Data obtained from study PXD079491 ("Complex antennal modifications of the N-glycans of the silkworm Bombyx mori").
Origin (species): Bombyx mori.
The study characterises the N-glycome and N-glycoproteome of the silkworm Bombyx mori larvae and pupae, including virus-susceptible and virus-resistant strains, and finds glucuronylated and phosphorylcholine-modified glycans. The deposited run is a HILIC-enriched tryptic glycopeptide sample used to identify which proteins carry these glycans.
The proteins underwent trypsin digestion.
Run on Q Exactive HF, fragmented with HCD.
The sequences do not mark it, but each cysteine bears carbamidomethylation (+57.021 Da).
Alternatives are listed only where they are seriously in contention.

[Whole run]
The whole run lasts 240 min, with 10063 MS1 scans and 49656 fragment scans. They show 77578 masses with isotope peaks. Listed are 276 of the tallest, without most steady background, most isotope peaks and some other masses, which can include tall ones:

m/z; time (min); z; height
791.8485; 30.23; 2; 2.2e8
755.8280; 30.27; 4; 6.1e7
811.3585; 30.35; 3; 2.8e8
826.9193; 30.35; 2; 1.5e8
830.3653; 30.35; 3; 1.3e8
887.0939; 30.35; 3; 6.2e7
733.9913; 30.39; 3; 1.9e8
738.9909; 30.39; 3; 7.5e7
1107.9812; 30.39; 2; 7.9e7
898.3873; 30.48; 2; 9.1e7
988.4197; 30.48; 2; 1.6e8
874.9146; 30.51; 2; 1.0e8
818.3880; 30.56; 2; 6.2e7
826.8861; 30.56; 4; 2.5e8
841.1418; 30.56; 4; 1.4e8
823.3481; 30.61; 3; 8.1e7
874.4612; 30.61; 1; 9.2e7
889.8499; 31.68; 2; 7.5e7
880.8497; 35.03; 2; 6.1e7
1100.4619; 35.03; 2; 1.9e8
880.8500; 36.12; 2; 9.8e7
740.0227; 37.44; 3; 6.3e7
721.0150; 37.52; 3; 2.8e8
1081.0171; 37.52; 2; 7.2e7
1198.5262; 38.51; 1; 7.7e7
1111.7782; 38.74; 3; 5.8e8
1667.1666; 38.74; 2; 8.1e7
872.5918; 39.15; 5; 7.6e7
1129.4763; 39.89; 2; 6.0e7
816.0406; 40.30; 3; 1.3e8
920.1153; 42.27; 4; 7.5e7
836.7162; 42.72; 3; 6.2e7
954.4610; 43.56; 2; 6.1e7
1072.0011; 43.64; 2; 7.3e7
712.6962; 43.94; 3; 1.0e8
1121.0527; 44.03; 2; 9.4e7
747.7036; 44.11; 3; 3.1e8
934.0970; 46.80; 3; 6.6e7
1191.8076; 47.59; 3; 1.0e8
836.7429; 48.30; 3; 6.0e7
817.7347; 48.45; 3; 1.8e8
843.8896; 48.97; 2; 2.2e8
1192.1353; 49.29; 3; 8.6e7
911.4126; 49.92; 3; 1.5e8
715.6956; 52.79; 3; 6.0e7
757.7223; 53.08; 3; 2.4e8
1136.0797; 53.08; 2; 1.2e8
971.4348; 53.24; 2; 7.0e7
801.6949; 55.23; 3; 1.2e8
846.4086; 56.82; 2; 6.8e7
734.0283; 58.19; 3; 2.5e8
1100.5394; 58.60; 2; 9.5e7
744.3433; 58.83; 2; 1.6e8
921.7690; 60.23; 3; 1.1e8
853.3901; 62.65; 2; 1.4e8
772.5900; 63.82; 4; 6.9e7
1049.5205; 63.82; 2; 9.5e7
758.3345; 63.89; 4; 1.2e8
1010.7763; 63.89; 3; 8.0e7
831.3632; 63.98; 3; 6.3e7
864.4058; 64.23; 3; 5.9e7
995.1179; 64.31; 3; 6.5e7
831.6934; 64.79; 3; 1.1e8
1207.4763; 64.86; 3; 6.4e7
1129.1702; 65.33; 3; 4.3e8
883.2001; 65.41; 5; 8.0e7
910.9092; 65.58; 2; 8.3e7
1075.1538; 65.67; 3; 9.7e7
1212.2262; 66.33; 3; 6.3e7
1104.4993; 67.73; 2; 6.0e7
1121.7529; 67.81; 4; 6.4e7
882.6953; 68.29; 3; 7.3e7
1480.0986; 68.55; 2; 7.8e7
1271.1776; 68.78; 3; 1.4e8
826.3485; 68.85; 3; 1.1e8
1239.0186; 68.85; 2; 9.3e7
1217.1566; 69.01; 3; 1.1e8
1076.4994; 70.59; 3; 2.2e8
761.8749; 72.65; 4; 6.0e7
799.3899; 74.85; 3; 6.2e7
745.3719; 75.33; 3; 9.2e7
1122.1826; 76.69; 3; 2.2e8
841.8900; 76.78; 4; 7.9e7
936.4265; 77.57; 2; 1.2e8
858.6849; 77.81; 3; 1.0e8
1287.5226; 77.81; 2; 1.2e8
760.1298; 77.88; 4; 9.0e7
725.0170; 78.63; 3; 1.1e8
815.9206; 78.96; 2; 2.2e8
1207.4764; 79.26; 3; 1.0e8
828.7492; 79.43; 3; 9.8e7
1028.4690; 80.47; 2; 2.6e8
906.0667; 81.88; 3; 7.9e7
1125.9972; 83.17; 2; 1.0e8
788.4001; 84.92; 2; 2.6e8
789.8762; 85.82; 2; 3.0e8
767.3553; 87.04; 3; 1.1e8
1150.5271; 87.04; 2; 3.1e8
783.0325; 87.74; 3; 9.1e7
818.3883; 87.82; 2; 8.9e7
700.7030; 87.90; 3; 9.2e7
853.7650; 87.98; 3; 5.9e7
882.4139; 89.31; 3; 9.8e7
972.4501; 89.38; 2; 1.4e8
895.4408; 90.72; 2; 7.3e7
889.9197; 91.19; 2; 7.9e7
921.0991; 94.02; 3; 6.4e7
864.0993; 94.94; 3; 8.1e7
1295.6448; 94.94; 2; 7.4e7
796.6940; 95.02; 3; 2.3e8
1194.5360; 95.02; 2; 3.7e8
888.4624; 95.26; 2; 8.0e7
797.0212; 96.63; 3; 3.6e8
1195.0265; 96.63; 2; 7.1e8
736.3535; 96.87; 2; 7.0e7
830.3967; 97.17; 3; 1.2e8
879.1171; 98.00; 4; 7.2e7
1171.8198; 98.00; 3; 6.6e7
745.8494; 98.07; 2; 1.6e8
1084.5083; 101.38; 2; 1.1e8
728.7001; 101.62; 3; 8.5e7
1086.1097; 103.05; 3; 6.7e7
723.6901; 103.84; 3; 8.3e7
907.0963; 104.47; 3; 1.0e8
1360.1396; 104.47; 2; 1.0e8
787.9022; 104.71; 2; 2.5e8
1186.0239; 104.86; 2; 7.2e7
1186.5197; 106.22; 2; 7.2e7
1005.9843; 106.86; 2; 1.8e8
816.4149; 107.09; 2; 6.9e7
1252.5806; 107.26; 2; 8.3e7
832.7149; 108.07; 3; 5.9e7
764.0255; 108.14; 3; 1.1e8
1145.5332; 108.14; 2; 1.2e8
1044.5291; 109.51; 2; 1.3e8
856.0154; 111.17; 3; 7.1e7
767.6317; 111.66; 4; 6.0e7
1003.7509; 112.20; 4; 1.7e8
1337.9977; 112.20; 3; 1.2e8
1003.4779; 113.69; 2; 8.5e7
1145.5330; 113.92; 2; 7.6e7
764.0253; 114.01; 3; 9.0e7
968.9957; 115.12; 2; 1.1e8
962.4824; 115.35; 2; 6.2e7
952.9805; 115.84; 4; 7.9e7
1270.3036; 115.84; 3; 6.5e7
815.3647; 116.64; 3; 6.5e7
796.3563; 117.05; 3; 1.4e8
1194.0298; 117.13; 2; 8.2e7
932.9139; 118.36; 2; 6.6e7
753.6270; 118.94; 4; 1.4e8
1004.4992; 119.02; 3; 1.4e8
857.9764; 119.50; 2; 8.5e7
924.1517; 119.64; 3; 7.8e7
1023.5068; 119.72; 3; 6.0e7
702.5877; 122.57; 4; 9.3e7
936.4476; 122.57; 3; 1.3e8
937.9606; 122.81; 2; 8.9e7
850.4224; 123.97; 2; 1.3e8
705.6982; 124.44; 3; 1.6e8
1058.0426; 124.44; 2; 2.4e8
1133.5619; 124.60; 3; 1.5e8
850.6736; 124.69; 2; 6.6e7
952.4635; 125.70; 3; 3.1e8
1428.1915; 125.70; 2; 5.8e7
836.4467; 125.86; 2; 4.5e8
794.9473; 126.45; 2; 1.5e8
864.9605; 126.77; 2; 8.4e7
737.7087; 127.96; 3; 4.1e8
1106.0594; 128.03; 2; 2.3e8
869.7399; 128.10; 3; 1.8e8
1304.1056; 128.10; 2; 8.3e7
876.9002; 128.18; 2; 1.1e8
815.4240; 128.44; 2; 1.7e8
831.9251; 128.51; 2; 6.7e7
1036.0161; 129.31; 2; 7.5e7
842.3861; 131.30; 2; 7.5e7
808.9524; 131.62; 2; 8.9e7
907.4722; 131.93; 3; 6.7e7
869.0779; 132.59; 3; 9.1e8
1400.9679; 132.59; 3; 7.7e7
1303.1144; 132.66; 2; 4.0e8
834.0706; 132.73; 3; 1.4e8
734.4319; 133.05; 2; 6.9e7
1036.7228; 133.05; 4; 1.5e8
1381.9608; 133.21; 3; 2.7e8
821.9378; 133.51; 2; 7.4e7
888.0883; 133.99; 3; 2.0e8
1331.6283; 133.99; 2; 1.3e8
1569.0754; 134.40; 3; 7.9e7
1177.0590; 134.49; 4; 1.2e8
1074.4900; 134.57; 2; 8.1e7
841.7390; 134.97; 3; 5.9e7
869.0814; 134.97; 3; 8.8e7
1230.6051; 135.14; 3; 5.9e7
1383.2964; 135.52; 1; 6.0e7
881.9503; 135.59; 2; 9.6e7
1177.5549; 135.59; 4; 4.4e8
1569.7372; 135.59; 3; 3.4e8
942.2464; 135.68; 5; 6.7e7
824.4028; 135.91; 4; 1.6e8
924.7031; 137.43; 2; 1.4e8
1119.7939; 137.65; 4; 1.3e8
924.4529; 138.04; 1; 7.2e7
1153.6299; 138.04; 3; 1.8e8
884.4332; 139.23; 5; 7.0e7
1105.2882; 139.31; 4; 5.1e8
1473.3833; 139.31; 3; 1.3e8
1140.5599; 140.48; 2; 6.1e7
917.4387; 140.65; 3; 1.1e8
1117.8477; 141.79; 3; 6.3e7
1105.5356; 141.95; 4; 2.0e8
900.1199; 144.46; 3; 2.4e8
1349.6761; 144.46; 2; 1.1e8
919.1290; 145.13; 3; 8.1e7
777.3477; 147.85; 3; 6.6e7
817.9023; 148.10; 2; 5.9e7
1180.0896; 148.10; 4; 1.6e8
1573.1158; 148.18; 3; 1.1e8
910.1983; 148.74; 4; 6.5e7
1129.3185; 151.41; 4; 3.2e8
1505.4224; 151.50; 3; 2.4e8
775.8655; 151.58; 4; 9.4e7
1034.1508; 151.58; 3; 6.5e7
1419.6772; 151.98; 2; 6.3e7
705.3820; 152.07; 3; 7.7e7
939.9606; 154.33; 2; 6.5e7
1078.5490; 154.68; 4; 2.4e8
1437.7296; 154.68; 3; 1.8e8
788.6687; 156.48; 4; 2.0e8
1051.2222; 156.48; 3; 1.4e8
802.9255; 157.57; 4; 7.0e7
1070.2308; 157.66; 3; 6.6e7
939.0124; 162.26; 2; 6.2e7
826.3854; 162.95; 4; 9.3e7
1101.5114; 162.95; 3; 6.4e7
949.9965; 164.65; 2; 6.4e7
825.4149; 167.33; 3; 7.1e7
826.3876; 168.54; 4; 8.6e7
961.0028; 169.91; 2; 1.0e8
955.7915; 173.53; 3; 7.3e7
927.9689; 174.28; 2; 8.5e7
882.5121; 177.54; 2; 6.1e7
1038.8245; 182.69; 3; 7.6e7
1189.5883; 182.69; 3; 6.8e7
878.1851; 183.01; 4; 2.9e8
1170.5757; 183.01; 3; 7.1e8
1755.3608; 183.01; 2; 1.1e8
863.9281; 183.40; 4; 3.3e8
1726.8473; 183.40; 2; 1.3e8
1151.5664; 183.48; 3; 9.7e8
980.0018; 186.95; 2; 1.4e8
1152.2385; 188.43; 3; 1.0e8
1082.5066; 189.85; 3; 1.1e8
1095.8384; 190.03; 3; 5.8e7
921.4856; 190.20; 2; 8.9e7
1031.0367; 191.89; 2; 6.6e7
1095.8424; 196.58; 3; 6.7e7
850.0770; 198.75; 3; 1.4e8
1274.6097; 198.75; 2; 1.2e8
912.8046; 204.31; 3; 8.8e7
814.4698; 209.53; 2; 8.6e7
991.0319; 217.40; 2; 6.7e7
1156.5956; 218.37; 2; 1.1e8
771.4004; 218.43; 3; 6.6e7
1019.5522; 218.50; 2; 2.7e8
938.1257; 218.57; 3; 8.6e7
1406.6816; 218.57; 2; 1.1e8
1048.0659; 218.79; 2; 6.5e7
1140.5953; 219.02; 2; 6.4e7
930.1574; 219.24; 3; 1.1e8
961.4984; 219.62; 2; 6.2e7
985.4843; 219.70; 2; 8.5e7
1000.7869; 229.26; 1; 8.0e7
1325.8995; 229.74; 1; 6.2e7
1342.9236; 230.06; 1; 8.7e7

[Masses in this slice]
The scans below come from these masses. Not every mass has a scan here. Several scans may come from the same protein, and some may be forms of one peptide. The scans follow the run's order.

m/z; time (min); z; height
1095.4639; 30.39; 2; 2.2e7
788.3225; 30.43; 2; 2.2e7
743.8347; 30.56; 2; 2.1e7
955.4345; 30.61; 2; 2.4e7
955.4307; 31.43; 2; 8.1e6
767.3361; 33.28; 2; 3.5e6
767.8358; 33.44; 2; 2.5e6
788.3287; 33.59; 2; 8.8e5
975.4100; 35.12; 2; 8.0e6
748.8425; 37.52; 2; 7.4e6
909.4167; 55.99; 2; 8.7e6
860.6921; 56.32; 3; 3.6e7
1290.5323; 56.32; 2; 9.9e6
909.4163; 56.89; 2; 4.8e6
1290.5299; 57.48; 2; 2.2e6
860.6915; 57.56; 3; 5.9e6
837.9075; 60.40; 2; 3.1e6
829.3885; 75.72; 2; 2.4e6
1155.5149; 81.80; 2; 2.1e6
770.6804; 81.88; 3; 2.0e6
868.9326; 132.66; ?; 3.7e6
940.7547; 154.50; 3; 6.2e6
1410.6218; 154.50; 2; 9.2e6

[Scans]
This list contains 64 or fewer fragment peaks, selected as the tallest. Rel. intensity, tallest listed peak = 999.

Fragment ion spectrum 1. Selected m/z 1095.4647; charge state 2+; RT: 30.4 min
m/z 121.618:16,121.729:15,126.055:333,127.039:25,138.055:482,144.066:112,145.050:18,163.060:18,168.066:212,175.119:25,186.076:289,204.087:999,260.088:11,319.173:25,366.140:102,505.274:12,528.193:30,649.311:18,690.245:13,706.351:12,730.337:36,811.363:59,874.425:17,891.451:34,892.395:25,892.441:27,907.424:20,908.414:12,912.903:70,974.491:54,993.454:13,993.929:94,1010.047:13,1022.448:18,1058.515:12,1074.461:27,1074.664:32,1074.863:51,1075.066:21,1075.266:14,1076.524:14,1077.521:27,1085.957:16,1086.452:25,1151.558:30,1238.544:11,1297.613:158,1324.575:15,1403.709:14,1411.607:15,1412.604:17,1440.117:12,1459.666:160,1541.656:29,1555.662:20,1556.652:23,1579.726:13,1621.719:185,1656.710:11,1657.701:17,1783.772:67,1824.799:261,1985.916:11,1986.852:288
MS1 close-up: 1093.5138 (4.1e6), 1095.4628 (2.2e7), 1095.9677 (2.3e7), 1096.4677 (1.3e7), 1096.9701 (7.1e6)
First choice: DGSVSSTGSSSNTDSNSNSVGSR with an M+1 precursor
Estimated confidence: very likely, 90%
Peak labels: y1 at 175.119, b3 at 260.088, y3 at 319.173, y5 at 505.274, y7 at 706.351, y9 at 907.424, y10 at 1022.448, prec-H2O²⁺ at 1085.957, prec-NH3²⁺ at 1086.452, y13 at 1324.575, y14 at 1411.607, y14 isotope at 1412.604, y16 at 1555.662, y17 at 1656.710, y17 isotope at 1657.701

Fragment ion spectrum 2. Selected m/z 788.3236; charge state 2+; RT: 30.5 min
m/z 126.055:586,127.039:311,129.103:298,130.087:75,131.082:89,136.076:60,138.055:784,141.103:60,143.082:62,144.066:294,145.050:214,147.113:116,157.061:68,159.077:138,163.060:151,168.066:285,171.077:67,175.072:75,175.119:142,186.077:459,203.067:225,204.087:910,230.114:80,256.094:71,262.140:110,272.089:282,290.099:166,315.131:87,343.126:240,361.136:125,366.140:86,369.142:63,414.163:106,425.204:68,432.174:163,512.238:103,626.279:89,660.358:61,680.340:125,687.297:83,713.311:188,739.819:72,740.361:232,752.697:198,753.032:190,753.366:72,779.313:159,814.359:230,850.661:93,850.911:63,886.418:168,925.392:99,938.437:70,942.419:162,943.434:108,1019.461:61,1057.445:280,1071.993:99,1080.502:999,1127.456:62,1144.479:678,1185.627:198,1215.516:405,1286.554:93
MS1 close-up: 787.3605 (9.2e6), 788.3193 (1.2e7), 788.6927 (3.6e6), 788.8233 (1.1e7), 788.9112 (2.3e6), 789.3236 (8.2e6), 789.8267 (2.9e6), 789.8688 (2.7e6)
First choice: SDSAASDQTSNSYDK
Estimated confidence: near certain, 99%
Peak labels: y1-H2O at 129.103, y1-NH3 at 130.087, immonium Y at 136.076, y1 at 147.113, a2 at 175.072, b2 at 203.067, SAA internal at 230.114, y2 at 262.140, b3-H2O at 272.089, b3 at 290.099, b4-H2O at 343.126, b4 at 361.136, b5-H2O at 414.163, y3 at 425.204, b5 at 432.174, y4 at 512.238, y5 at 626.279, y13²⁺ at 687.297, y6 at 713.311, prec-H2O²⁺ at 779.313, y7 at 814.359, y8-NH3 at 925.392, y8 at 942.419, y9 at 1057.445, y10-NH3 at 1127.456, y10 at 1144.479, y11 at 1215.516, y12 at 1286.554

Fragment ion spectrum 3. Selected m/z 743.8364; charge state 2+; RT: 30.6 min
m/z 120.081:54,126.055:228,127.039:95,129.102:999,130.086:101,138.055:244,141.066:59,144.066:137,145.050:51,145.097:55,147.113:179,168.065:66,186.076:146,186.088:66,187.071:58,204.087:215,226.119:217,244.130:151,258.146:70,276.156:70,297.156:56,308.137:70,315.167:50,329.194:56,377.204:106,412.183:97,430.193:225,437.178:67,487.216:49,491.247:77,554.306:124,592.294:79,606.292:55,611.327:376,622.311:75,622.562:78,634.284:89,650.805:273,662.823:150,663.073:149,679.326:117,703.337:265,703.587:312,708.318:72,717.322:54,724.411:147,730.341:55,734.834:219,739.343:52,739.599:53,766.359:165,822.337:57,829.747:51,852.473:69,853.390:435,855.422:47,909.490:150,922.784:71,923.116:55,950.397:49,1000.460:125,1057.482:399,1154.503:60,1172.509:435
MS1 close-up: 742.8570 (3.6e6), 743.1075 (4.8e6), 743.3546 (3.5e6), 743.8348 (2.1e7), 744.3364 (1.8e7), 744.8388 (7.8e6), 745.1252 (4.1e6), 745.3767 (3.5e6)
First choice: ADKDGFSSSTNTEK
Estimated confidence: near certain, 99%
Peak labels: immonium F at 120.081, y1-H2O at 129.102, y1-NH3 at 130.086, y1 at 147.113, b2 at 187.071, DK internal at 244.130, y2-H2O at 258.146, y2 at 276.156, b3-H2O at 297.156, b3 at 315.167, y3 at 377.204, b4-H2O at 412.183, b4 at 430.193, b5 at 487.216, y4 at 491.247, y5 at 592.294, a6 at 606.292, b6 at 634.284, y12²⁺ at 650.805, y6 at 679.326, y13²⁺ at 708.318, prec-H2O²⁺ at 734.834, y7 at 766.359, y8 at 853.390, y9 at 1000.460, y10 at 1057.482, y11-H2O at 1154.503, y11 at 1172.509

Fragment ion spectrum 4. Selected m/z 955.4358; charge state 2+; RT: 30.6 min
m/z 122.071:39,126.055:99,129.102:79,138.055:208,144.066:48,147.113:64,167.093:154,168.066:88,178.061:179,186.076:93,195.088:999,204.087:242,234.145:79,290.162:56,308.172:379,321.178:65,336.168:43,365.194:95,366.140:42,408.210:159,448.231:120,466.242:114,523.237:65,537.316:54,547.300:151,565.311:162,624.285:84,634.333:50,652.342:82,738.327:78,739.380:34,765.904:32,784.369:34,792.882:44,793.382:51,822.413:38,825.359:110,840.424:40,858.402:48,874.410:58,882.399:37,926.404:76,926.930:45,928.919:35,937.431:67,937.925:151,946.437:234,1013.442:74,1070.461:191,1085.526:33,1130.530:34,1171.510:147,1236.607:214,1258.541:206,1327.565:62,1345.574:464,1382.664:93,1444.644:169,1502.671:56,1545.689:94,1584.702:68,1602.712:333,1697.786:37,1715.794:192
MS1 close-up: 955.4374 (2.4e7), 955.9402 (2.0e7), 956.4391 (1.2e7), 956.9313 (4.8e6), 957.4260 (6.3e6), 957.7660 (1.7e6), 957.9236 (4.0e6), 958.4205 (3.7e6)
First choice: GHLGTVSSTGSTSNTDSSSK
Estimated confidence: near certain, 99%
Peak labels: y1-H2O at 129.102, y1 at 147.113, a2 at 167.093, b2 at 195.088, y2 at 234.145, b3-H2O at 290.162, b3 at 308.172, y3 at 321.178, b4 at 365.194, y4 at 408.210, b5-H2O at 448.231, b5 at 466.242, y5 at 523.237, a6 at 537.316, b6-H2O at 547.300, b6 at 565.311, y6 at 624.285, b7-H2O at 634.333, b7 at 652.342, y7 at 738.327, b8 at 739.380, b9-H2O at 822.413, y8 at 825.359, b9 at 840.424, y18²⁺ at 858.402, y9 at 926.404, y19²⁺ at 926.930, prec-H2O²⁺ at 946.437, y10 at 1013.442, y11 at 1070.461, b12 at 1085.526, y12 at 1171.510, y13 at 1258.541, y14-H2O at 1327.565, y14 at 1345.574, y15 at 1444.644, b16 at 1502.671, y16 at 1545.689, y17-H2O at 1584.702, y17 at 1602.712, y18-H2O at 1697.786, y18 at 1715.794

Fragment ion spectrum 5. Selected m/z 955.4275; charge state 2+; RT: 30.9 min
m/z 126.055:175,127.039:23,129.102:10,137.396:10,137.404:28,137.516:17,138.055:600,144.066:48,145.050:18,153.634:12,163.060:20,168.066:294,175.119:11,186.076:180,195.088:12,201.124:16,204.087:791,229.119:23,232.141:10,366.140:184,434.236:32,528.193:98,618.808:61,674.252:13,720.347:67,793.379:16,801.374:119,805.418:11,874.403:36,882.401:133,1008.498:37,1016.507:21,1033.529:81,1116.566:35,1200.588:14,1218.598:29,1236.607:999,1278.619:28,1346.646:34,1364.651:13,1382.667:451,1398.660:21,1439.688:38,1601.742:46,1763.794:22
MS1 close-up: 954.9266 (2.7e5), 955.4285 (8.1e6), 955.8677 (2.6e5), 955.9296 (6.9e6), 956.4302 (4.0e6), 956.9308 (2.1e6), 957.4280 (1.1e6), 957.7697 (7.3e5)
First choice: GHLGTVSSTGSTSNTDSSSK
Estimated confidence: toss-up, 60%
Peak labels: y1-H2O at 129.102, b2 at 195.088, b19²⁺ at 882.401, b19 at 1763.794

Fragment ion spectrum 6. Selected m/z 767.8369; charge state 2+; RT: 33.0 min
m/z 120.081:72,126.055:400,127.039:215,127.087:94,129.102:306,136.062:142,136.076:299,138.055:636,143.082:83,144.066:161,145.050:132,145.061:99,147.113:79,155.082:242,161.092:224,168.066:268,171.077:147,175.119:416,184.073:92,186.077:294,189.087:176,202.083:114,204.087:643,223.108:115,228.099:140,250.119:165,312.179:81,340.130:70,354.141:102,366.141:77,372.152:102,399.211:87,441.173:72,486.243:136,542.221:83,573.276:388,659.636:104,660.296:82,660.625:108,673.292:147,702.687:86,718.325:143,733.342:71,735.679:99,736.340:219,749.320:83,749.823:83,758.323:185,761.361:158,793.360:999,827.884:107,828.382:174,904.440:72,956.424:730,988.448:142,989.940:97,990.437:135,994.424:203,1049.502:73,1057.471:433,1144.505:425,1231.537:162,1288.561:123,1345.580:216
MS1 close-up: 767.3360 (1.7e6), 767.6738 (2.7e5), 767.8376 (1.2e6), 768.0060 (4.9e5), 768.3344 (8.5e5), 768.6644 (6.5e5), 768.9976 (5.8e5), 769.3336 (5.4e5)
First choice: TSGGSSTYGYSSSHR with an M+1 precursor
Estimated confidence: near certain, 99%
Peak labels: immonium Y at 136.076, SG internal at 145.061, a2 at 161.092, b2-H2O at 171.077, y1 at 175.119, SGG-H2O internal at 184.073, b2 at 189.087, SGG internal at 202.083, b3-H2O at 228.099, y2 at 312.179, b5-H2O at 372.152, y3 at 399.211, y4 at 486.243, y5 at 573.276, y13²⁺ at 673.292, y6-H2O at 718.325, y6 at 736.340, prec-H2O²⁺ at 758.323, y7 at 793.360, y8 at 956.424, y9 at 1057.471, y10 at 1144.505, y11 at 1231.537, y12 at 1288.561, y13 at 1345.580

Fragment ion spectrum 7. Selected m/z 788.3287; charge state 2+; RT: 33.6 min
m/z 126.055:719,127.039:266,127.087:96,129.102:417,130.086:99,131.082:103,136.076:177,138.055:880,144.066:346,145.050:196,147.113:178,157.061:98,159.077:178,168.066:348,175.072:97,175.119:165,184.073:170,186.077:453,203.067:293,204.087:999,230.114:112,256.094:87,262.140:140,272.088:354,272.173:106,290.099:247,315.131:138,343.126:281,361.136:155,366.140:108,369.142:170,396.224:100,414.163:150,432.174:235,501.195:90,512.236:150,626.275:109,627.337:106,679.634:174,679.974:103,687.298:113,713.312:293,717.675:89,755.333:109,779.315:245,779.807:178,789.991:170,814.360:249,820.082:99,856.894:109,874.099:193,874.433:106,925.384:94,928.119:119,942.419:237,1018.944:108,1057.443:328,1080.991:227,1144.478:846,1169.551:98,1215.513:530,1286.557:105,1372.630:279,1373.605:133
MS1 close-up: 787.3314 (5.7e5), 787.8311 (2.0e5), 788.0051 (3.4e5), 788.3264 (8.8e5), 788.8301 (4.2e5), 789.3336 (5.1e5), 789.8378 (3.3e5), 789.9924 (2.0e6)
Same precursor as scan 2, but 3 min later. Shared peaks include scan 2's y6, y7, y8, y9, y10, y11, y12 and y13²⁺.
First choice: SDSAASDQTSNSYDK
Estimated confidence: near certain, 99%
Peak labels: y1-H2O at 129.102, y1-NH3 at 130.086, SA-CO internal at 131.082, immonium Y at 136.076, y1 at 147.113, SA internal at 159.077, a2 at 175.072, b2 at 203.067, QT internal at 230.114, y2 at 262.140, b3-H2O at 272.088, b3 at 290.099, b4-H2O at 343.126, b4 at 361.136, b5-H2O at 414.163, b5 at 432.174, b6-H2O at 501.195, y4 at 512.236, y5 at 626.275, y13²⁺ at 687.298, y6 at 713.312, prec-H2O²⁺ at 779.315, prec-NH3²⁺ at 779.807, y7 at 814.360, y8-NH3 at 925.384, y8 at 942.419, y9 at 1057.443, y10 at 1144.478, y11 at 1215.513, y12 at 1286.557

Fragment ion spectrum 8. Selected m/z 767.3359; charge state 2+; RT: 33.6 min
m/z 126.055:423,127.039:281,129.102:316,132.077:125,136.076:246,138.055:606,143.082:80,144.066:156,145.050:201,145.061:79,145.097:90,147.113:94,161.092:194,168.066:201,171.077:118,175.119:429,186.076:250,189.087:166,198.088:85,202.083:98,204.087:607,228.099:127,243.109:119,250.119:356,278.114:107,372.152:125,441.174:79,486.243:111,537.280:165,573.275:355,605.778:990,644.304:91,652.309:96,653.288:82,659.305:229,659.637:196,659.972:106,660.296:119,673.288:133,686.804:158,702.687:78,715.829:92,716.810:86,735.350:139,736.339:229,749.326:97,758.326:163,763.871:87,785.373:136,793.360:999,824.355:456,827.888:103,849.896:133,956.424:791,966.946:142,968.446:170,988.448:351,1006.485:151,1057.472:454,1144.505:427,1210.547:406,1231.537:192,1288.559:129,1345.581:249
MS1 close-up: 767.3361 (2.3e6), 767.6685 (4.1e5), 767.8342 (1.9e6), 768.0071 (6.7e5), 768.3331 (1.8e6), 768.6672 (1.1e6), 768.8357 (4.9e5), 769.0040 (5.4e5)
First choice: TSGGSSTYGYSSSHR
Estimated confidence: near certain, 99%
Peak labels: immonium Y at 136.076, a2 at 161.092, b2-H2O at 171.077, y1 at 175.119, b2 at 189.087, SGG internal at 202.083, b3-H2O at 228.099, b5-H2O at 372.152, y4 at 486.243, y5 at 573.275, y13²⁺ at 673.288, y14²⁺ at 716.810, y6 at 736.339, prec-H2O²⁺ at 758.326, y7 at 793.360, y8 at 956.424, y9 at 1057.472, y10 at 1144.505, y11 at 1231.537, y12 at 1288.559, y13 at 1345.581

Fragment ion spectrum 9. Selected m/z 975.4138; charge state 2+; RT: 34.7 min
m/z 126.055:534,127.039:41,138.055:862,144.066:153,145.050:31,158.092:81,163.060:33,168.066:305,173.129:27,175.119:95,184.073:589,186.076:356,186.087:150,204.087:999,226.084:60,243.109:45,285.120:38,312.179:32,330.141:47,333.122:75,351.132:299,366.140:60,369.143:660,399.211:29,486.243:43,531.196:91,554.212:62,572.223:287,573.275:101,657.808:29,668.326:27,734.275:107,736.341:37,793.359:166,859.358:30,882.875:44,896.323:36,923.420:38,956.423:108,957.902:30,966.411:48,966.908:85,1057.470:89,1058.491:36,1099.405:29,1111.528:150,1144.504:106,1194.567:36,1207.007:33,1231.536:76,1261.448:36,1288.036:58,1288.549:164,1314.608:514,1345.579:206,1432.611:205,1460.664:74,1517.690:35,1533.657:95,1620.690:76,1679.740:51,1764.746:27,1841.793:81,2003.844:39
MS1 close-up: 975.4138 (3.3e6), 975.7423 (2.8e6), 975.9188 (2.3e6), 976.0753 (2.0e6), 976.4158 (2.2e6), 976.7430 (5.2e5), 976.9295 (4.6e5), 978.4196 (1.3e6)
Relative to scan 8, this peptide measures about 416.16 Da heavier. The peaks in common include scan 8's y6, y7, y8, y9, y10, y11, y12 and y13.
First choice: NAGSSTSGGSSTYGYSSSHR
Estimated confidence: near certain, 99%
Peak labels: a2 at 158.092, y1 at 175.119, b2 at 186.087, b3-NH3 at 226.084, b3 at 243.109, y2 at 312.179, b4 at 330.141, y3 at 399.211, y4 at 486.243, y5 at 573.275, y6 at 736.341, y7 at 793.359, y18²⁺ at 882.875, y8 at 956.423, prec-H2O²⁺ at 966.411, prec-NH3²⁺ at 966.908, y9 at 1057.470, y10 at 1144.504, y11 at 1231.536, y12 at 1288.549, y13 at 1345.579, y14 at 1432.611, y15 at 1533.657, y16 at 1620.690, y18 at 1764.746

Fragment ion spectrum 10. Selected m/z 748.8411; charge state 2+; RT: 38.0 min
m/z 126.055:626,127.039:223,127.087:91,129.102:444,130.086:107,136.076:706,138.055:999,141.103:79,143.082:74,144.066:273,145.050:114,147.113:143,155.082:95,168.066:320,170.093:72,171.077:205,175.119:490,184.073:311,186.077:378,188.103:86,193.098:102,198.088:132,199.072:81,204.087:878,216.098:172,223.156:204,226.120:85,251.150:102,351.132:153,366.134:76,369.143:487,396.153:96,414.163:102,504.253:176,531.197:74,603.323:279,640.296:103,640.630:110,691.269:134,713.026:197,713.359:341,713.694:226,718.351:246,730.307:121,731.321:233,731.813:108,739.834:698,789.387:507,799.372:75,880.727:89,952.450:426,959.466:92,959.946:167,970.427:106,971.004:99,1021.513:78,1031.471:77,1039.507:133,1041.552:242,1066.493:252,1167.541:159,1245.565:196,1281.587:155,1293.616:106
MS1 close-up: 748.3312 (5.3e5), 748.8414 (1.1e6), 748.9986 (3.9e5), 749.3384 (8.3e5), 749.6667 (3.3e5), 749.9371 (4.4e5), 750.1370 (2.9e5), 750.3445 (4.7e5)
First choice: QSNTNYADQNSVR
Estimated confidence: near certain, 99%
Peak labels: immonium Y at 136.076, y1 at 175.119, a2 at 188.103, b2-H2O at 198.088, b2-NH3 at 199.072, b2 at 216.098, b4-NH3 at 414.163, y5 at 603.323, b6-NH3 at 691.269, y6 at 718.351, prec-H2O²⁺ at 739.834, y7 at 789.387, y8 at 952.450, y9 at 1066.493, y10 at 1167.541, y11 at 1281.587

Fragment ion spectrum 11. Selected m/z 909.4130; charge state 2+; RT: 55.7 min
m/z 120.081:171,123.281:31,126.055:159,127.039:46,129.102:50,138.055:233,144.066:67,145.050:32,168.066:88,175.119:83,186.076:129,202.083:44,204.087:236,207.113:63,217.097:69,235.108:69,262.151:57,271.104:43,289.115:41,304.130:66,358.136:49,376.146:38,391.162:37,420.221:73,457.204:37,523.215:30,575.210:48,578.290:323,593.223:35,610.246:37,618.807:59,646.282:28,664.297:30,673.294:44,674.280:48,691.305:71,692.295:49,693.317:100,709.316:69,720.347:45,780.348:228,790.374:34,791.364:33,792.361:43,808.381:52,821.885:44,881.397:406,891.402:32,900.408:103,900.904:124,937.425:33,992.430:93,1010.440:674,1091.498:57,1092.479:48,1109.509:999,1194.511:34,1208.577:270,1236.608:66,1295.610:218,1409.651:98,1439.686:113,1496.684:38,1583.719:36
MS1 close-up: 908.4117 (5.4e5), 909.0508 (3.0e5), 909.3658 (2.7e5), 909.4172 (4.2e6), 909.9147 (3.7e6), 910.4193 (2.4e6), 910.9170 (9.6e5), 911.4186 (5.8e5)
First choice: FSSSNSVVETSDGTSASR
Estimated confidence: near certain, 99%
Peak labels: immonium F at 120.081, y1 at 175.119, SN internal at 202.083, a2 at 207.113, b2-H2O at 217.097, b2 at 235.108, y2 at 262.151, SSN-H2O internal at 271.104, SSN internal at 289.115, b3-H2O at 304.130, SSSN internal at 376.146, b4-H2O at 391.162, y4 at 420.221, b5 at 523.215, y6 at 578.290, b6-NH3 at 593.223, b6 at 610.246, b7-H2O at 691.305, b7-NH3 at 692.295, y7 at 693.317, b7 at 709.316, y8 at 780.348, b8-H2O at 790.374, b8-NH3 at 791.364, y16²⁺ at 792.361, b8 at 808.381, y9 at 881.397, prec-H2O²⁺ at 900.408, prec-NH3²⁺ at 900.904, b9 at 937.425, y10-H2O at 992.430, y10 at 1010.440, y11-H2O at 1091.498, y11-NH3 at 1092.479, y11 at 1109.509, y12 at 1208.577, y13 at 1295.610, y14 at 1409.651, y15 at 1496.684, y16 at 1583.719

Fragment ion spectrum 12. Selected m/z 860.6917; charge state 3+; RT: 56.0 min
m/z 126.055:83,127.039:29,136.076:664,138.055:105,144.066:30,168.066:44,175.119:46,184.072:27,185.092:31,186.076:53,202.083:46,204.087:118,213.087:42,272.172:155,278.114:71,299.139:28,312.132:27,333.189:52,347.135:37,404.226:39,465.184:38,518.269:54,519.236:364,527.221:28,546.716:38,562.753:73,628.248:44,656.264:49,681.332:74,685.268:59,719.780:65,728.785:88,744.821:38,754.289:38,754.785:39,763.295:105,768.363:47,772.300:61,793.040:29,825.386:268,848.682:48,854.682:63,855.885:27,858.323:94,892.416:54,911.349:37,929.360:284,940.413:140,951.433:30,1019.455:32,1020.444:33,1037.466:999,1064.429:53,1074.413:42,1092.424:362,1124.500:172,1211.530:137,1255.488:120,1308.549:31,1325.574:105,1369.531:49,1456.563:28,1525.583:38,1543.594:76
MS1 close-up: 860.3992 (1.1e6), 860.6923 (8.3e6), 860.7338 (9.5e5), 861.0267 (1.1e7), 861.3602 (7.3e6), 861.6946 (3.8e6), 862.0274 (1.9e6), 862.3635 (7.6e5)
First choice: SSHSQESDAYYNSSPDGSYNAGTR
Estimated confidence: near certain, 99%
Peak labels: immonium Y at 136.076, y1 at 175.119, NS-H2O internal at 184.072, SP internal at 185.092, NS internal at 202.083, PD internal at 213.087, YN internal at 278.114, b3 at 312.132, y3 at 333.189, y4 at 404.226, b9²⁺ at 465.184, y5 at 518.269, y10²⁺ at 519.236, b5 at 527.221, b10²⁺ at 546.716, y11²⁺ at 562.753, b11²⁺ at 628.248, b6 at 656.264, y6 at 681.332, b12²⁺ at 685.268, b13-H2O²⁺ at 719.780, b13²⁺ at 728.785, y14²⁺ at 744.821, b14-H2O²⁺ at 763.295, y7 at 768.363, b14²⁺ at 772.300, y8 at 825.386, prec-H2O³⁺ at 854.682, b8 at 858.323, b9-H2O at 911.349, b9 at 929.360, y9 at 940.413, y10-H2O at 1019.455, y10-NH3 at 1020.444, y10 at 1037.466, a10 at 1064.429, b10-H2O at 1074.413, b10 at 1092.424, y11 at 1124.500, y12 at 1211.530, b11 at 1255.488, y13-NH3 at 1308.549, y13 at 1325.574, b12 at 1369.531, b13 at 1456.563, b14-H2O at 1525.583, b14 at 1543.594

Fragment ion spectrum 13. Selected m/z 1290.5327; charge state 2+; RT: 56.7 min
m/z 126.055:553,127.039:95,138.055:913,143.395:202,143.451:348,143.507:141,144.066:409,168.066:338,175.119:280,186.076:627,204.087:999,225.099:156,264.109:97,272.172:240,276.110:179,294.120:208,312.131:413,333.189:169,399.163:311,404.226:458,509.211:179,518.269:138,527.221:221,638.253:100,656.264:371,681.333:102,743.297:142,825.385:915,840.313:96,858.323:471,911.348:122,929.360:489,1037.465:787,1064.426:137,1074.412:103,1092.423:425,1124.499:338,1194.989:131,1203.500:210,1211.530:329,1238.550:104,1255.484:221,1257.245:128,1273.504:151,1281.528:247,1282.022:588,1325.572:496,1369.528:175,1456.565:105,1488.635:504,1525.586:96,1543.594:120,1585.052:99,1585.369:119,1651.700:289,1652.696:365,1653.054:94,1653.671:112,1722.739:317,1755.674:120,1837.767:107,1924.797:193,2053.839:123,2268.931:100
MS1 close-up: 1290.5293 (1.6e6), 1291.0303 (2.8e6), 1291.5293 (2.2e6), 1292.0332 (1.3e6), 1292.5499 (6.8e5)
Same neutral mass as scan 12, at another charge. The peaks in common include that scan's y4, y5, y6, y8, y10, y11, y12 and y13.
First choice: SSHSQESDAYYNSSPDGSYNAGTR
Estimated confidence: near certain, 99%
Peak labels: y1 at 175.119, SH internal at 225.099, b3-H2O at 294.120, b3 at 312.131, y3 at 333.189, b4 at 399.163, y4 at 404.226, b5-H2O at 509.211, y5 at 518.269, b5 at 527.221, b6-H2O at 638.253, b6 at 656.264, y6 at 681.333, b7 at 743.297, y8 at 825.385, b8-H2O at 840.313, b8 at 858.323, b9-H2O at 911.348, b9 at 929.360, y10 at 1037.465, a10 at 1064.426, b10-H2O at 1074.412, b10 at 1092.423, y11 at 1124.499, y22-NH3²⁺ at 1194.989, y22²⁺ at 1203.500, y12 at 1211.530, b11 at 1255.484, prec-H2O²⁺ at 1281.528, prec-NH3²⁺ at 1282.022, y13 at 1325.572, b12 at 1369.528, b13 at 1456.565, y14 at 1488.635, b14-H2O at 1525.586, b14 at 1543.594, y15 at 1651.700, y15 isotope at 1652.696, y16 at 1722.739, b16 at 1755.674, y17 at 1837.767, y18 at 1924.797, y19 at 2053.839, y21 at 2268.931

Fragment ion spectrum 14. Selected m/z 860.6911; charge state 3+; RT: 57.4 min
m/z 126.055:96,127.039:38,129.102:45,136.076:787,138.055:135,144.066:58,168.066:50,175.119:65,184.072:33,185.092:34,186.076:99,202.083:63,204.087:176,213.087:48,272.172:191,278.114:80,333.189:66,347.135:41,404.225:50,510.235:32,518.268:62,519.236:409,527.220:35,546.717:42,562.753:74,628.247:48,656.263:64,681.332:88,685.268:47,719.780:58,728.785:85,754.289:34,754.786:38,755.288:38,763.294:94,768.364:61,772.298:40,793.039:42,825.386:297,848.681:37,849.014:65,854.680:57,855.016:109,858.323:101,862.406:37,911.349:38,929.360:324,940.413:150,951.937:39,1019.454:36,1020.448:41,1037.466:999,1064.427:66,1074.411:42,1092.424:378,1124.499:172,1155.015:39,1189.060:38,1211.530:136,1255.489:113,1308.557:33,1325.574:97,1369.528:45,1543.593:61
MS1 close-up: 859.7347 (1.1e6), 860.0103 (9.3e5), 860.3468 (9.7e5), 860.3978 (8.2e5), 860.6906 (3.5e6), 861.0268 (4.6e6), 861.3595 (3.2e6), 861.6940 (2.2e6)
The same neutral mass as scan 13, at another charge. The peaks in common include scan 13's y4, y5, y6, y8, y10, y11, y12 and y13.
First choice: SSHSQESDAYYNSSPDGSYNAGTR
Estimated confidence: near certain, 99%
Peak labels: immonium Y at 136.076, y1 at 175.119, NS-H2O internal at 184.072, SP internal at 185.092, NS internal at 202.083, PD internal at 213.087, YN internal at 278.114, y3 at 333.189, y4 at 404.225, y10-H2O²⁺ at 510.235, y5 at 518.268, y10²⁺ at 519.236, b5 at 527.220, b10²⁺ at 546.717, y11²⁺ at 562.753, b11²⁺ at 628.247, b6 at 656.263, y6 at 681.332, b12²⁺ at 685.268, b13-H2O²⁺ at 719.780, b13²⁺ at 728.785, b14-H2O²⁺ at 763.294, y7 at 768.364, b14²⁺ at 772.298, y8 at 825.386, prec-H2O³⁺ at 854.680, prec-NH3³⁺ at 855.016, b8 at 858.323, b9-H2O at 911.349, b9 at 929.360, y9 at 940.413, y10-H2O at 1019.454, y10-NH3 at 1020.448, y10 at 1037.466, a10 at 1064.427, b10-H2O at 1074.411, b10 at 1092.424, y11 at 1124.499, y12 at 1211.530, b11 at 1255.489, y13-NH3 at 1308.557, y13 at 1325.574, b12 at 1369.528, b14 at 1543.593

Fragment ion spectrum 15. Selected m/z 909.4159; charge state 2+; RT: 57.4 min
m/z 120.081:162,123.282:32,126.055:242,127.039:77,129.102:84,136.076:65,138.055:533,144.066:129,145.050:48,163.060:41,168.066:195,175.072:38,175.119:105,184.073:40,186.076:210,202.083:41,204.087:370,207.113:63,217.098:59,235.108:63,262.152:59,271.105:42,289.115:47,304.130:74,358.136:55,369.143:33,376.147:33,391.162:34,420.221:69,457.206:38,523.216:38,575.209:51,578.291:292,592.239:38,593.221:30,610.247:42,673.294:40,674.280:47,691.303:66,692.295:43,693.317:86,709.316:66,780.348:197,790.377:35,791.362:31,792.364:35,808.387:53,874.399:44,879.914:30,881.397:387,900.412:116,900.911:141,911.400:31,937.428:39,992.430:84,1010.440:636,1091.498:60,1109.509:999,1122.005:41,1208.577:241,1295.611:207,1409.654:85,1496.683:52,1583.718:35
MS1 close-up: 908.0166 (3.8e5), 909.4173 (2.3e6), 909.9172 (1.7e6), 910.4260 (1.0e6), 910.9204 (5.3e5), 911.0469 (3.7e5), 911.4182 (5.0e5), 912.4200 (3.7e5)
The same precursor as scan 11, but 2 min later. Recurring here: that scan's y10, y11, y12, y13, y14, y15, y16 and y16²⁺.
First choice: FSSSNSVVETSDGTSASR
Estimated confidence: near certain, 99%
Peak labels: immonium F at 120.081, SS internal at 175.072, y1 at 175.119, SN-H2O internal at 184.073, SN internal at 202.083, a2 at 207.113, b2-H2O at 217.098, b2 at 235.108, y2 at 262.152, SSN-H2O internal at 271.105, SSN internal at 289.115, b3-H2O at 304.130, SSSN internal at 376.147, b4-H2O at 391.162, y4 at 420.221, b5 at 523.216, y6 at 578.291, b6-H2O at 592.239, b6-NH3 at 593.221, b6 at 610.247, b7-H2O at 691.303, b7-NH3 at 692.295, y7 at 693.317, b7 at 709.316, y8 at 780.348, b8-H2O at 790.377, b8-NH3 at 791.362, y16²⁺ at 792.364, b8 at 808.387, y9 at 881.397, prec-H2O²⁺ at 900.412, prec-H2O²⁺ isotope at 900.911, b9 at 937.428, y10-H2O at 992.430, y10 at 1010.440, y11-H2O at 1091.498, y11 at 1109.509, y12 at 1208.577, y13 at 1295.611, y14 at 1409.654, y15 at 1496.683, y16 at 1583.718

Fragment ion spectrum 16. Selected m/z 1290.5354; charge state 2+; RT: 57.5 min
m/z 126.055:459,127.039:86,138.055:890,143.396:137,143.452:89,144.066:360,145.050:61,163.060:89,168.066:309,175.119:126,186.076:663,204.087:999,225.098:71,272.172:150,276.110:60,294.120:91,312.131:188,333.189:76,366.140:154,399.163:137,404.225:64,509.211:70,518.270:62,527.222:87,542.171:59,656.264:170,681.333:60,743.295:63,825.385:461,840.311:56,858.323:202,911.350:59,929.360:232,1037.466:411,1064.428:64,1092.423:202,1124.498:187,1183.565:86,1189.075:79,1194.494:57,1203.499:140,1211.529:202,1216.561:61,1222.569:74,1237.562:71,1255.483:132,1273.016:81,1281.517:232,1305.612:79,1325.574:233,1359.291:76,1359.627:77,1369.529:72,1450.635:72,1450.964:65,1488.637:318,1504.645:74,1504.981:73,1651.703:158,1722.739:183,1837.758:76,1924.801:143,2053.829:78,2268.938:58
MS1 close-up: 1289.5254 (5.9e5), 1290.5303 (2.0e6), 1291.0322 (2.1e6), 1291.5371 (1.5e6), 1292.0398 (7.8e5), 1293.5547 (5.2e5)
The same neutral mass as scan 12, at another charge, but 2 min later. Recurring here: that scan's y4, y5, y6, y8, y10, y11, y12 and y13.
First choice: SSHSQESDAYYNSSPDGSYNAGTR
Estimated confidence: near certain, 99%
Peak labels: y1 at 175.119, SH internal at 225.098, b3-H2O at 294.120, b3 at 312.131, y3 at 333.189, b4 at 399.163, y4 at 404.225, b5-H2O at 509.211, y5 at 518.270, b5 at 527.222, b6 at 656.264, y6 at 681.333, b7 at 743.295, y8 at 825.385, b8-H2O at 840.311, b8 at 858.323, b9-H2O at 911.350, b9 at 929.360, y10 at 1037.466, a10 at 1064.428, b10 at 1092.423, y11 at 1124.498, y12-NH3 at 1194.494, y22²⁺ at 1203.499, y12 at 1211.529, b11 at 1255.483, prec-H2O²⁺ at 1281.517, y13 at 1325.574, b12 at 1369.529, y14 at 1488.637, y15 at 1651.703, y16 at 1722.739, y17 at 1837.758, y18 at 1924.801, y19 at 2053.829, y21 at 2268.938

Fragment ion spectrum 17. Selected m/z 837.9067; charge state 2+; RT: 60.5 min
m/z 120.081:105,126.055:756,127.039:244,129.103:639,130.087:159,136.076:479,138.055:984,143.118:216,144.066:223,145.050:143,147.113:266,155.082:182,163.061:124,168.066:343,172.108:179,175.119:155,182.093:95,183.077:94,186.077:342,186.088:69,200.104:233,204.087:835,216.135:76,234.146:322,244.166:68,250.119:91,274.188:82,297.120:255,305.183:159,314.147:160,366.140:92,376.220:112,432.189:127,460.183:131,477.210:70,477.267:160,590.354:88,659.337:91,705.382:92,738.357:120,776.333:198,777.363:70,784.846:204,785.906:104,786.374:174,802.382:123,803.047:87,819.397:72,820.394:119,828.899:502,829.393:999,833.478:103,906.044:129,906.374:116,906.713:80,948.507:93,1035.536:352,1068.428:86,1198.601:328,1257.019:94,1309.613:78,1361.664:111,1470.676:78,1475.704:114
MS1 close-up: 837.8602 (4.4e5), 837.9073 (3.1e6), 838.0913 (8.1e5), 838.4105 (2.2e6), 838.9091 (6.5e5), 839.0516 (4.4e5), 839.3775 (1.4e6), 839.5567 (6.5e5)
First choice: QANYYSDKDITAASK
Estimated confidence: near certain, 99%
Peak labels: y1-H2O at 129.103, y1-NH3 at 130.087, immonium Y at 136.076, y1 at 147.113, a2 at 172.108, b2-H2O at 182.093, b2-NH3 at 183.077, AN internal at 186.088, b2 at 200.104, y2-H2O at 216.135, y2 at 234.146, b3-NH3 at 297.120, y3 at 305.183, b3 at 314.147, y4 at 376.220, b4-NH3 at 460.183, b4 at 477.210, y5 at 477.267, y6 at 590.354, y7 at 705.382, y13²⁺ at 738.357, prec-H2O²⁺ at 828.899, prec-NH3²⁺ at 829.393, y8 at 833.478, y9 at 948.507, y10 at 1035.536, b9-NH3 at 1068.428, y11 at 1198.601, y12 at 1361.664, y13 at 1475.704

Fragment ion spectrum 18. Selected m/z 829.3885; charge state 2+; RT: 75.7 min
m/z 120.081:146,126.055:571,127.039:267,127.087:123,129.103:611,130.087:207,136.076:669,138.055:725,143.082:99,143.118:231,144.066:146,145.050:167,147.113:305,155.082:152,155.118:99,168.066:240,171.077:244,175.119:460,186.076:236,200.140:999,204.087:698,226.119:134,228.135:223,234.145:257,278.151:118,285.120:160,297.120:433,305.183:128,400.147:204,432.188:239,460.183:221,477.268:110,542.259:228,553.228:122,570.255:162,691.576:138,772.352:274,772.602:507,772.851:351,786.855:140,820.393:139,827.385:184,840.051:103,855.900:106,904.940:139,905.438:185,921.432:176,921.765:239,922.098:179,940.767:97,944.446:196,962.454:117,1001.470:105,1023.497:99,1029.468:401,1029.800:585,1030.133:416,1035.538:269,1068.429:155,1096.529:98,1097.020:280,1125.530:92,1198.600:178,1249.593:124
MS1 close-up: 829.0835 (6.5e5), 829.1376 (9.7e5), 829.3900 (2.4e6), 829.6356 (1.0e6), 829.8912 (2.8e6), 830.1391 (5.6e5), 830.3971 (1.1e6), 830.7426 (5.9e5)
Against scan 17, this peptide measures about 17.04 Da lighter. Recurring here: that scan's y1, y2, y3, y5, y10 and y11. Moved by the same mass: that scan's b4 to 460.183.
First choice: (-17.03)-QANYYSDKDITAASK
Estimated confidence: near certain, 99%
Peak labels: y1-H2O at 129.103, y1-NH3 at 130.087, immonium Y at 136.076, y1 at 147.113, a2 at 155.082, y2 at 234.145, b3 at 297.120, y3 at 305.183, a4 at 432.188, b4 at 460.183, y5 at 477.268, prec-H2O²⁺ at 820.393, y10 at 1035.538, b9 at 1068.429, y11 at 1198.600

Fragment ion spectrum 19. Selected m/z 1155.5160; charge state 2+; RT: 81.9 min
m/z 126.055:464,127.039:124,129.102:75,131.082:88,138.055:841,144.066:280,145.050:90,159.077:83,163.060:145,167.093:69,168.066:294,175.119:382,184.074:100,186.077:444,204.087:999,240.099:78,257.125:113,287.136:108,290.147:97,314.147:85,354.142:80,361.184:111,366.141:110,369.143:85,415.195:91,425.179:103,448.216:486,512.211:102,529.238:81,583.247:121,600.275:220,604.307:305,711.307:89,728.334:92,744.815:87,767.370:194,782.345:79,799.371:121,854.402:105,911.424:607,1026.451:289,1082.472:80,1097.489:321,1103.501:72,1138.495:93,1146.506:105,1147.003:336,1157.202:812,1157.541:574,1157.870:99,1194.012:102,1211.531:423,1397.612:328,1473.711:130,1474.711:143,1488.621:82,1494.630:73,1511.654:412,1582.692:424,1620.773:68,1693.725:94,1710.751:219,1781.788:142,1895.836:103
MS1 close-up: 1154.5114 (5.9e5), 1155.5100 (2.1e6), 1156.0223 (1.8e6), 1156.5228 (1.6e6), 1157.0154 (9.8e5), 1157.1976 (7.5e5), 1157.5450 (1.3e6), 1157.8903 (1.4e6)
First choice: SAQQNAQANWNADGSYGVSADR
Estimated confidence: near certain, 99%
Peak labels: a2 at 131.082, b2 at 159.077, y1 at 175.119, QQ internal at 257.125, b3 at 287.136, y2 at 290.147, QNA internal at 314.147, y3 at 361.184, b4 at 415.195, y4 at 448.216, b5-NH3 at 512.211, b5 at 529.238, b6-NH3 at 583.247, b6 at 600.275, y6 at 604.307, b7-NH3 at 711.307, b7 at 728.334, y7 at 767.370, b8-NH3 at 782.345, b8 at 799.371, y8 at 854.402, y9 at 911.424, y10 at 1026.451, b10-NH3 at 1082.472, y11 at 1097.489, prec-H2O²⁺ at 1146.506, prec-NH3²⁺ at 1147.003, y12 at 1211.531, y13 at 1397.612, y14-NH3 at 1494.630, y14 at 1511.654, y15 at 1582.692, y16-NH3 at 1693.725, y16 at 1710.751, y17 at 1781.788, y18 at 1895.836

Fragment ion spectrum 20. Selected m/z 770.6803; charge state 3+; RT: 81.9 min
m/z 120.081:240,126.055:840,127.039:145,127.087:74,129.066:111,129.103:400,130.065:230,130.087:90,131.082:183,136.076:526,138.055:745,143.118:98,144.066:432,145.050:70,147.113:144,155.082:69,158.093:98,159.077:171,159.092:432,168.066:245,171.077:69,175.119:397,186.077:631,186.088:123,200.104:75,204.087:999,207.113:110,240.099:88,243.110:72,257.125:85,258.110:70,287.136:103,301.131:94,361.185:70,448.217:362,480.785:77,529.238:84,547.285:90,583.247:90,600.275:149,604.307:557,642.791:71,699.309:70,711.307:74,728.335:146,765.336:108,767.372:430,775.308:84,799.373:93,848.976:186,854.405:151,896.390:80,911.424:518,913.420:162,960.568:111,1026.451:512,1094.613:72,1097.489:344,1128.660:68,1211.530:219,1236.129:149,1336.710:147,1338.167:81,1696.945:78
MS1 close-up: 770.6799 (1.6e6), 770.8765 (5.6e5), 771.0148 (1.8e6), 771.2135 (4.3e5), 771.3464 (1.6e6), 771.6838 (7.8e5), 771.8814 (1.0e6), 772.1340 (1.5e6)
Same neutral mass as scan 19, at another charge and at about the same time. Shared peaks include scan 19's y4, y6, y7, y8, y9, y10, y11 and y12.
First choice: SAQQNAQANWNADGSYGVSADR
Estimated confidence: near certain, 99%
Peak labels: a2 at 131.082, immonium Y at 136.076, y1-NH3 at 158.093, b2 at 159.077, immonium W at 159.092, y1 at 175.119, NA internal at 186.088, AQ internal at 200.104, QN internal at 243.110, QQ internal at 257.125, b3 at 287.136, NW internal at 301.131, y3 at 361.185, y4 at 448.217, b5 at 529.238, y5 at 547.285, b6-NH3 at 583.247, b6 at 600.275, y6 at 604.307, y13²⁺ at 699.309, b7-NH3 at 711.307, b7 at 728.335, y7 at 767.372, b8 at 799.373, y8 at 854.405, b9-NH3 at 896.390, y9 at 911.424, b9 at 913.420, y10 at 1026.451, y11 at 1097.489, y12 at 1211.530

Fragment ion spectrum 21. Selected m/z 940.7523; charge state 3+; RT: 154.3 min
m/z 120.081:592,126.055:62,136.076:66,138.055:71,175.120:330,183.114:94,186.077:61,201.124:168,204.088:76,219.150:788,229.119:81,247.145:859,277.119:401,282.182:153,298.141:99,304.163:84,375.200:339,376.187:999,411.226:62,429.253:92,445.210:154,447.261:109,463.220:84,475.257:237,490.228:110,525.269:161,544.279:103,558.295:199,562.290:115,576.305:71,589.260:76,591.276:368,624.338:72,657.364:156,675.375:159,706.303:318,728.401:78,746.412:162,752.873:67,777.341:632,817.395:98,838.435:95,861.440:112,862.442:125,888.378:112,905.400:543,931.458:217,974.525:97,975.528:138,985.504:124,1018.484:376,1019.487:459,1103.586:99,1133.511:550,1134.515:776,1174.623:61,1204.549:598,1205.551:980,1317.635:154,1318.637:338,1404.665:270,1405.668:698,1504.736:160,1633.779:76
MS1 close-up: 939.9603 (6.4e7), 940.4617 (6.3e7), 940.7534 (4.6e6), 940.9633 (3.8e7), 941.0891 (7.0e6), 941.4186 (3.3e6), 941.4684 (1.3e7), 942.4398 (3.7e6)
First choice: SSNSNVQSDETGEEEELFDVVSYQK
Estimated confidence: toss-up, 60%
Peak labels: immonium F at 120.081, immonium Y at 136.076, y5-NH3²⁺ at 304.163, y4 at 525.269, b6 at 589.260, y5 at 624.338, y7 at 838.435, y8 at 985.504
Another precursor seems to contribute: VFEVSLADLQADTDAER, 2+, precursor 939.96. Ions: y1 at 175.120, b2 at 247.145, y3 at 375.200, b3 at 376.187, b4 at 475.257, y4 at 490.228, b5 at 562.290, y5 at 591.276, b6 at 675.375, y6 at 706.303, b7 at 746.412, y7 at 777.341, b8 at 861.440, y8 at 905.400, b9 at 974.525, y9 at 1018.484, y10 at 1133.511, y11 at 1204.549, y12 at 1317.635, y13 at 1404.665

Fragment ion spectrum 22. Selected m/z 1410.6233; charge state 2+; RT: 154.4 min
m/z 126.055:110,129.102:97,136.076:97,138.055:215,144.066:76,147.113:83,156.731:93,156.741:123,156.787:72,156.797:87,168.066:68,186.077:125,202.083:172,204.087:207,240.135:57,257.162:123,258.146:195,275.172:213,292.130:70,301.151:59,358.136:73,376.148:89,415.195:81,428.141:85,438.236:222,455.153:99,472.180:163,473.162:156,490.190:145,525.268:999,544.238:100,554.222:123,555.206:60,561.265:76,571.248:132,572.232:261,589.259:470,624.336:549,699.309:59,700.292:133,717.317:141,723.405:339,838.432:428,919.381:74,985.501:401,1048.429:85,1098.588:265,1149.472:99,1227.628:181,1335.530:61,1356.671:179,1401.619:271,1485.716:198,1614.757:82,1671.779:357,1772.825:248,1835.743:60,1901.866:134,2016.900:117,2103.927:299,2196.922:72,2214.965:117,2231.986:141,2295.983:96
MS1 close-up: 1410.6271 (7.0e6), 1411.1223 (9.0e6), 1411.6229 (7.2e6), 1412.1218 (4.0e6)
First choice: SSNSNVQSDETGEEEELFDVVSYQK
Estimated confidence: near certain, 99%
Peak labels: y1-H2O at 129.102, immonium Y at 136.076, y1 at 147.113, SN internal at 202.083, y2-H2O at 257.162, y2-NH3 at 258.146, y2 at 275.172, YQ internal at 292.130, SNV internal at 301.151, b4-H2O at 358.136, b4 at 376.148, NSNV internal at 415.195, y3 at 438.236, b5-H2O at 472.180, b5-NH3 at 473.162, b5 at 490.190, y4 at 525.268, a6 at 561.265, b6-H2O at 571.248, b6-NH3 at 572.232, b6 at 589.259, y5 at 624.336, b7-H2O at 699.309, b7-NH3 at 700.292, b7 at 717.317, y6 at 723.405, y7 at 838.432, b9 at 919.381, y8 at 985.501, b10 at 1048.429, y9 at 1098.588, b11 at 1149.472, y10 at 1227.628, b13 at 1335.530, y11 at 1356.671, prec-H2O²⁺ at 1401.619, y12 at 1485.716, y13 at 1614.757, y14 at 1671.779, y15 at 1772.825, b17 at 1835.743, y16 at 1901.866, y17 at 2016.900, y18 at 2103.927, b20 at 2196.922, y19-NH3 at 2214.965, y19 at 2231.986, b21 at 2295.983

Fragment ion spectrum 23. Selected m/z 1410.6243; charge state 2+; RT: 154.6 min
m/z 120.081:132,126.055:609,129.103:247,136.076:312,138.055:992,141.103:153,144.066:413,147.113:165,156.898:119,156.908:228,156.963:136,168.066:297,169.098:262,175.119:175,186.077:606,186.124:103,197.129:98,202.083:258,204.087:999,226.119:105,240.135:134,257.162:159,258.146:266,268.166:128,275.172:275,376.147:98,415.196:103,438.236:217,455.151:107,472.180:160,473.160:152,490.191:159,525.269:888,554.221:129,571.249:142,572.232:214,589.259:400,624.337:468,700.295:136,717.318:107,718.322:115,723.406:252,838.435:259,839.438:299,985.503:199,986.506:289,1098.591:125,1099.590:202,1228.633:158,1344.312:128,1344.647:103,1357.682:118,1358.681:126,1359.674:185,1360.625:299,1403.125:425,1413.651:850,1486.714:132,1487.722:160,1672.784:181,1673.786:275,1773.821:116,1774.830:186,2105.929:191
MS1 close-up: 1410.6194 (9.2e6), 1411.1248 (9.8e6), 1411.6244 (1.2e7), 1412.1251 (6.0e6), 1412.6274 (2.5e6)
The same precursor as scan 22 and at about the same time. Shared peaks include scan 22's y2, y3, y4, y5, y6, y7, y8 and y9.
First choice: SSNSNVQSDETGEEEELFDVVSYQK
Estimated confidence: near certain, 99%
Peak labels: immonium F at 120.081, y1-H2O at 129.103, immonium Y at 136.076, y1 at 147.113, y2-H2O at 257.162, y2-NH3 at 258.146, y2 at 275.172, b4 at 376.147, NSNV internal at 415.196, y3 at 438.236, b5-H2O at 472.180, b5-NH3 at 473.160, b5 at 490.191, y4 at 525.269, b6-H2O at 571.249, b6-NH3 at 572.232, b6 at 589.259, y5 at 624.337, b7-NH3 at 700.295, b7 at 717.318, y6 at 723.406, y7 at 838.435, y8 at 985.503, y9 at 1098.591

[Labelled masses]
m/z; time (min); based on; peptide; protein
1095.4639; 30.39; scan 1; DGSVSSTGSSSNTDSNSNSVGSR with an M+1 precursor; Sericin 1-like (A0A8R2M074)
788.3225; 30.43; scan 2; SDSAASDQTSNSYDK; Sericin 1-like (A0A8R2M074)
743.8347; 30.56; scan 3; ADKDGFSSSTNTEK; Sericin 1-like (A0A8R2M074)
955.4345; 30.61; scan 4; GHLGTVSSTGSTSNTDSSSK; Sericin 1-like (A0A8R2M074)
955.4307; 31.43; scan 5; GHLGTVSSTGSTSNTDSSSK (uncertain); Sericin 1-like (A0A8R2M074), if the peptide is right
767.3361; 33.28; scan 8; TSGGSSTYGYSSSHR; Sericin 1-like (A0A8R2M074)
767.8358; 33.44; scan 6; TSGGSSTYGYSSSHR with an M+1 precursor; Sericin 1-like (A0A8R2M074)
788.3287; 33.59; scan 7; SDSAASDQTSNSYDK; Sericin 1-like (A0A8R2M074)
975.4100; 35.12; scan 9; NAGSSTSGGSSTYGYSSSHR; Sericin 1-like (A0A8R2M074)
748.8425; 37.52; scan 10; QSNTNYADQNSVR; Sericin 1-like (A0A8R2M074)
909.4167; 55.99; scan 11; FSSSNSVVETSDGTSASR; Sericin 1-like (A0A8R2M074)
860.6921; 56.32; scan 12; SSHSQESDAYYNSSPDGSYNAGTR; Sericin 1-like (A0A8R2M074)
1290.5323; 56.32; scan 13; SSHSQESDAYYNSSPDGSYNAGTR; Sericin 1-like (A0A8R2M074)
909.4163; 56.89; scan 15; FSSSNSVVETSDGTSASR; Sericin 1-like (A0A8R2M074)
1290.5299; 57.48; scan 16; SSHSQESDAYYNSSPDGSYNAGTR; Sericin 1-like (A0A8R2M074)
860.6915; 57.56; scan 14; SSHSQESDAYYNSSPDGSYNAGTR; Sericin 1-like (A0A8R2M074)
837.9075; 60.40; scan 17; QANYYSDKDITAASK; Sericin 1-like (A0A8R2M074)
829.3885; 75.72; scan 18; (-17.03)-QANYYSDKDITAASK; Sericin 1-like (A0A8R2M074)
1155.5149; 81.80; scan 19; SAQQNAQANWNADGSYGVSADR; Sericin 1-like (A0A8R2M074)
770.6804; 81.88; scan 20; SAQQNAQANWNADGSYGVSADR; Sericin 1-like (A0A8R2M074)
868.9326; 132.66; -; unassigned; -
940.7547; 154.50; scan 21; SSNSNVQSDETGEEEELFDVVSYQK (uncertain); Sericin 1-like (A0A8R2M074), if the peptide is right
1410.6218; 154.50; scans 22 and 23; SSNSNVQSDETGEEEELFDVVSYQK; Sericin 1-like (A0A8R2M074)

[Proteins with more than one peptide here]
- Scans 1, 2, 3, 4, 6, 7, 8, 9, 10, 11, 12, 13, 14, 15, 16, 17, 18, 19, 20, 22 and 23: 12 peptides of Sericin 1-like (A0A8R2M074). These scans cover residues 144-165, 175-189, 247-270, 357-384, 411-424, 427-444, 453-477, 731-753, 2748-2767, 2773-2787 and 2806-2825 of its 3385 residues. Scans 5 and 21 may belong here too.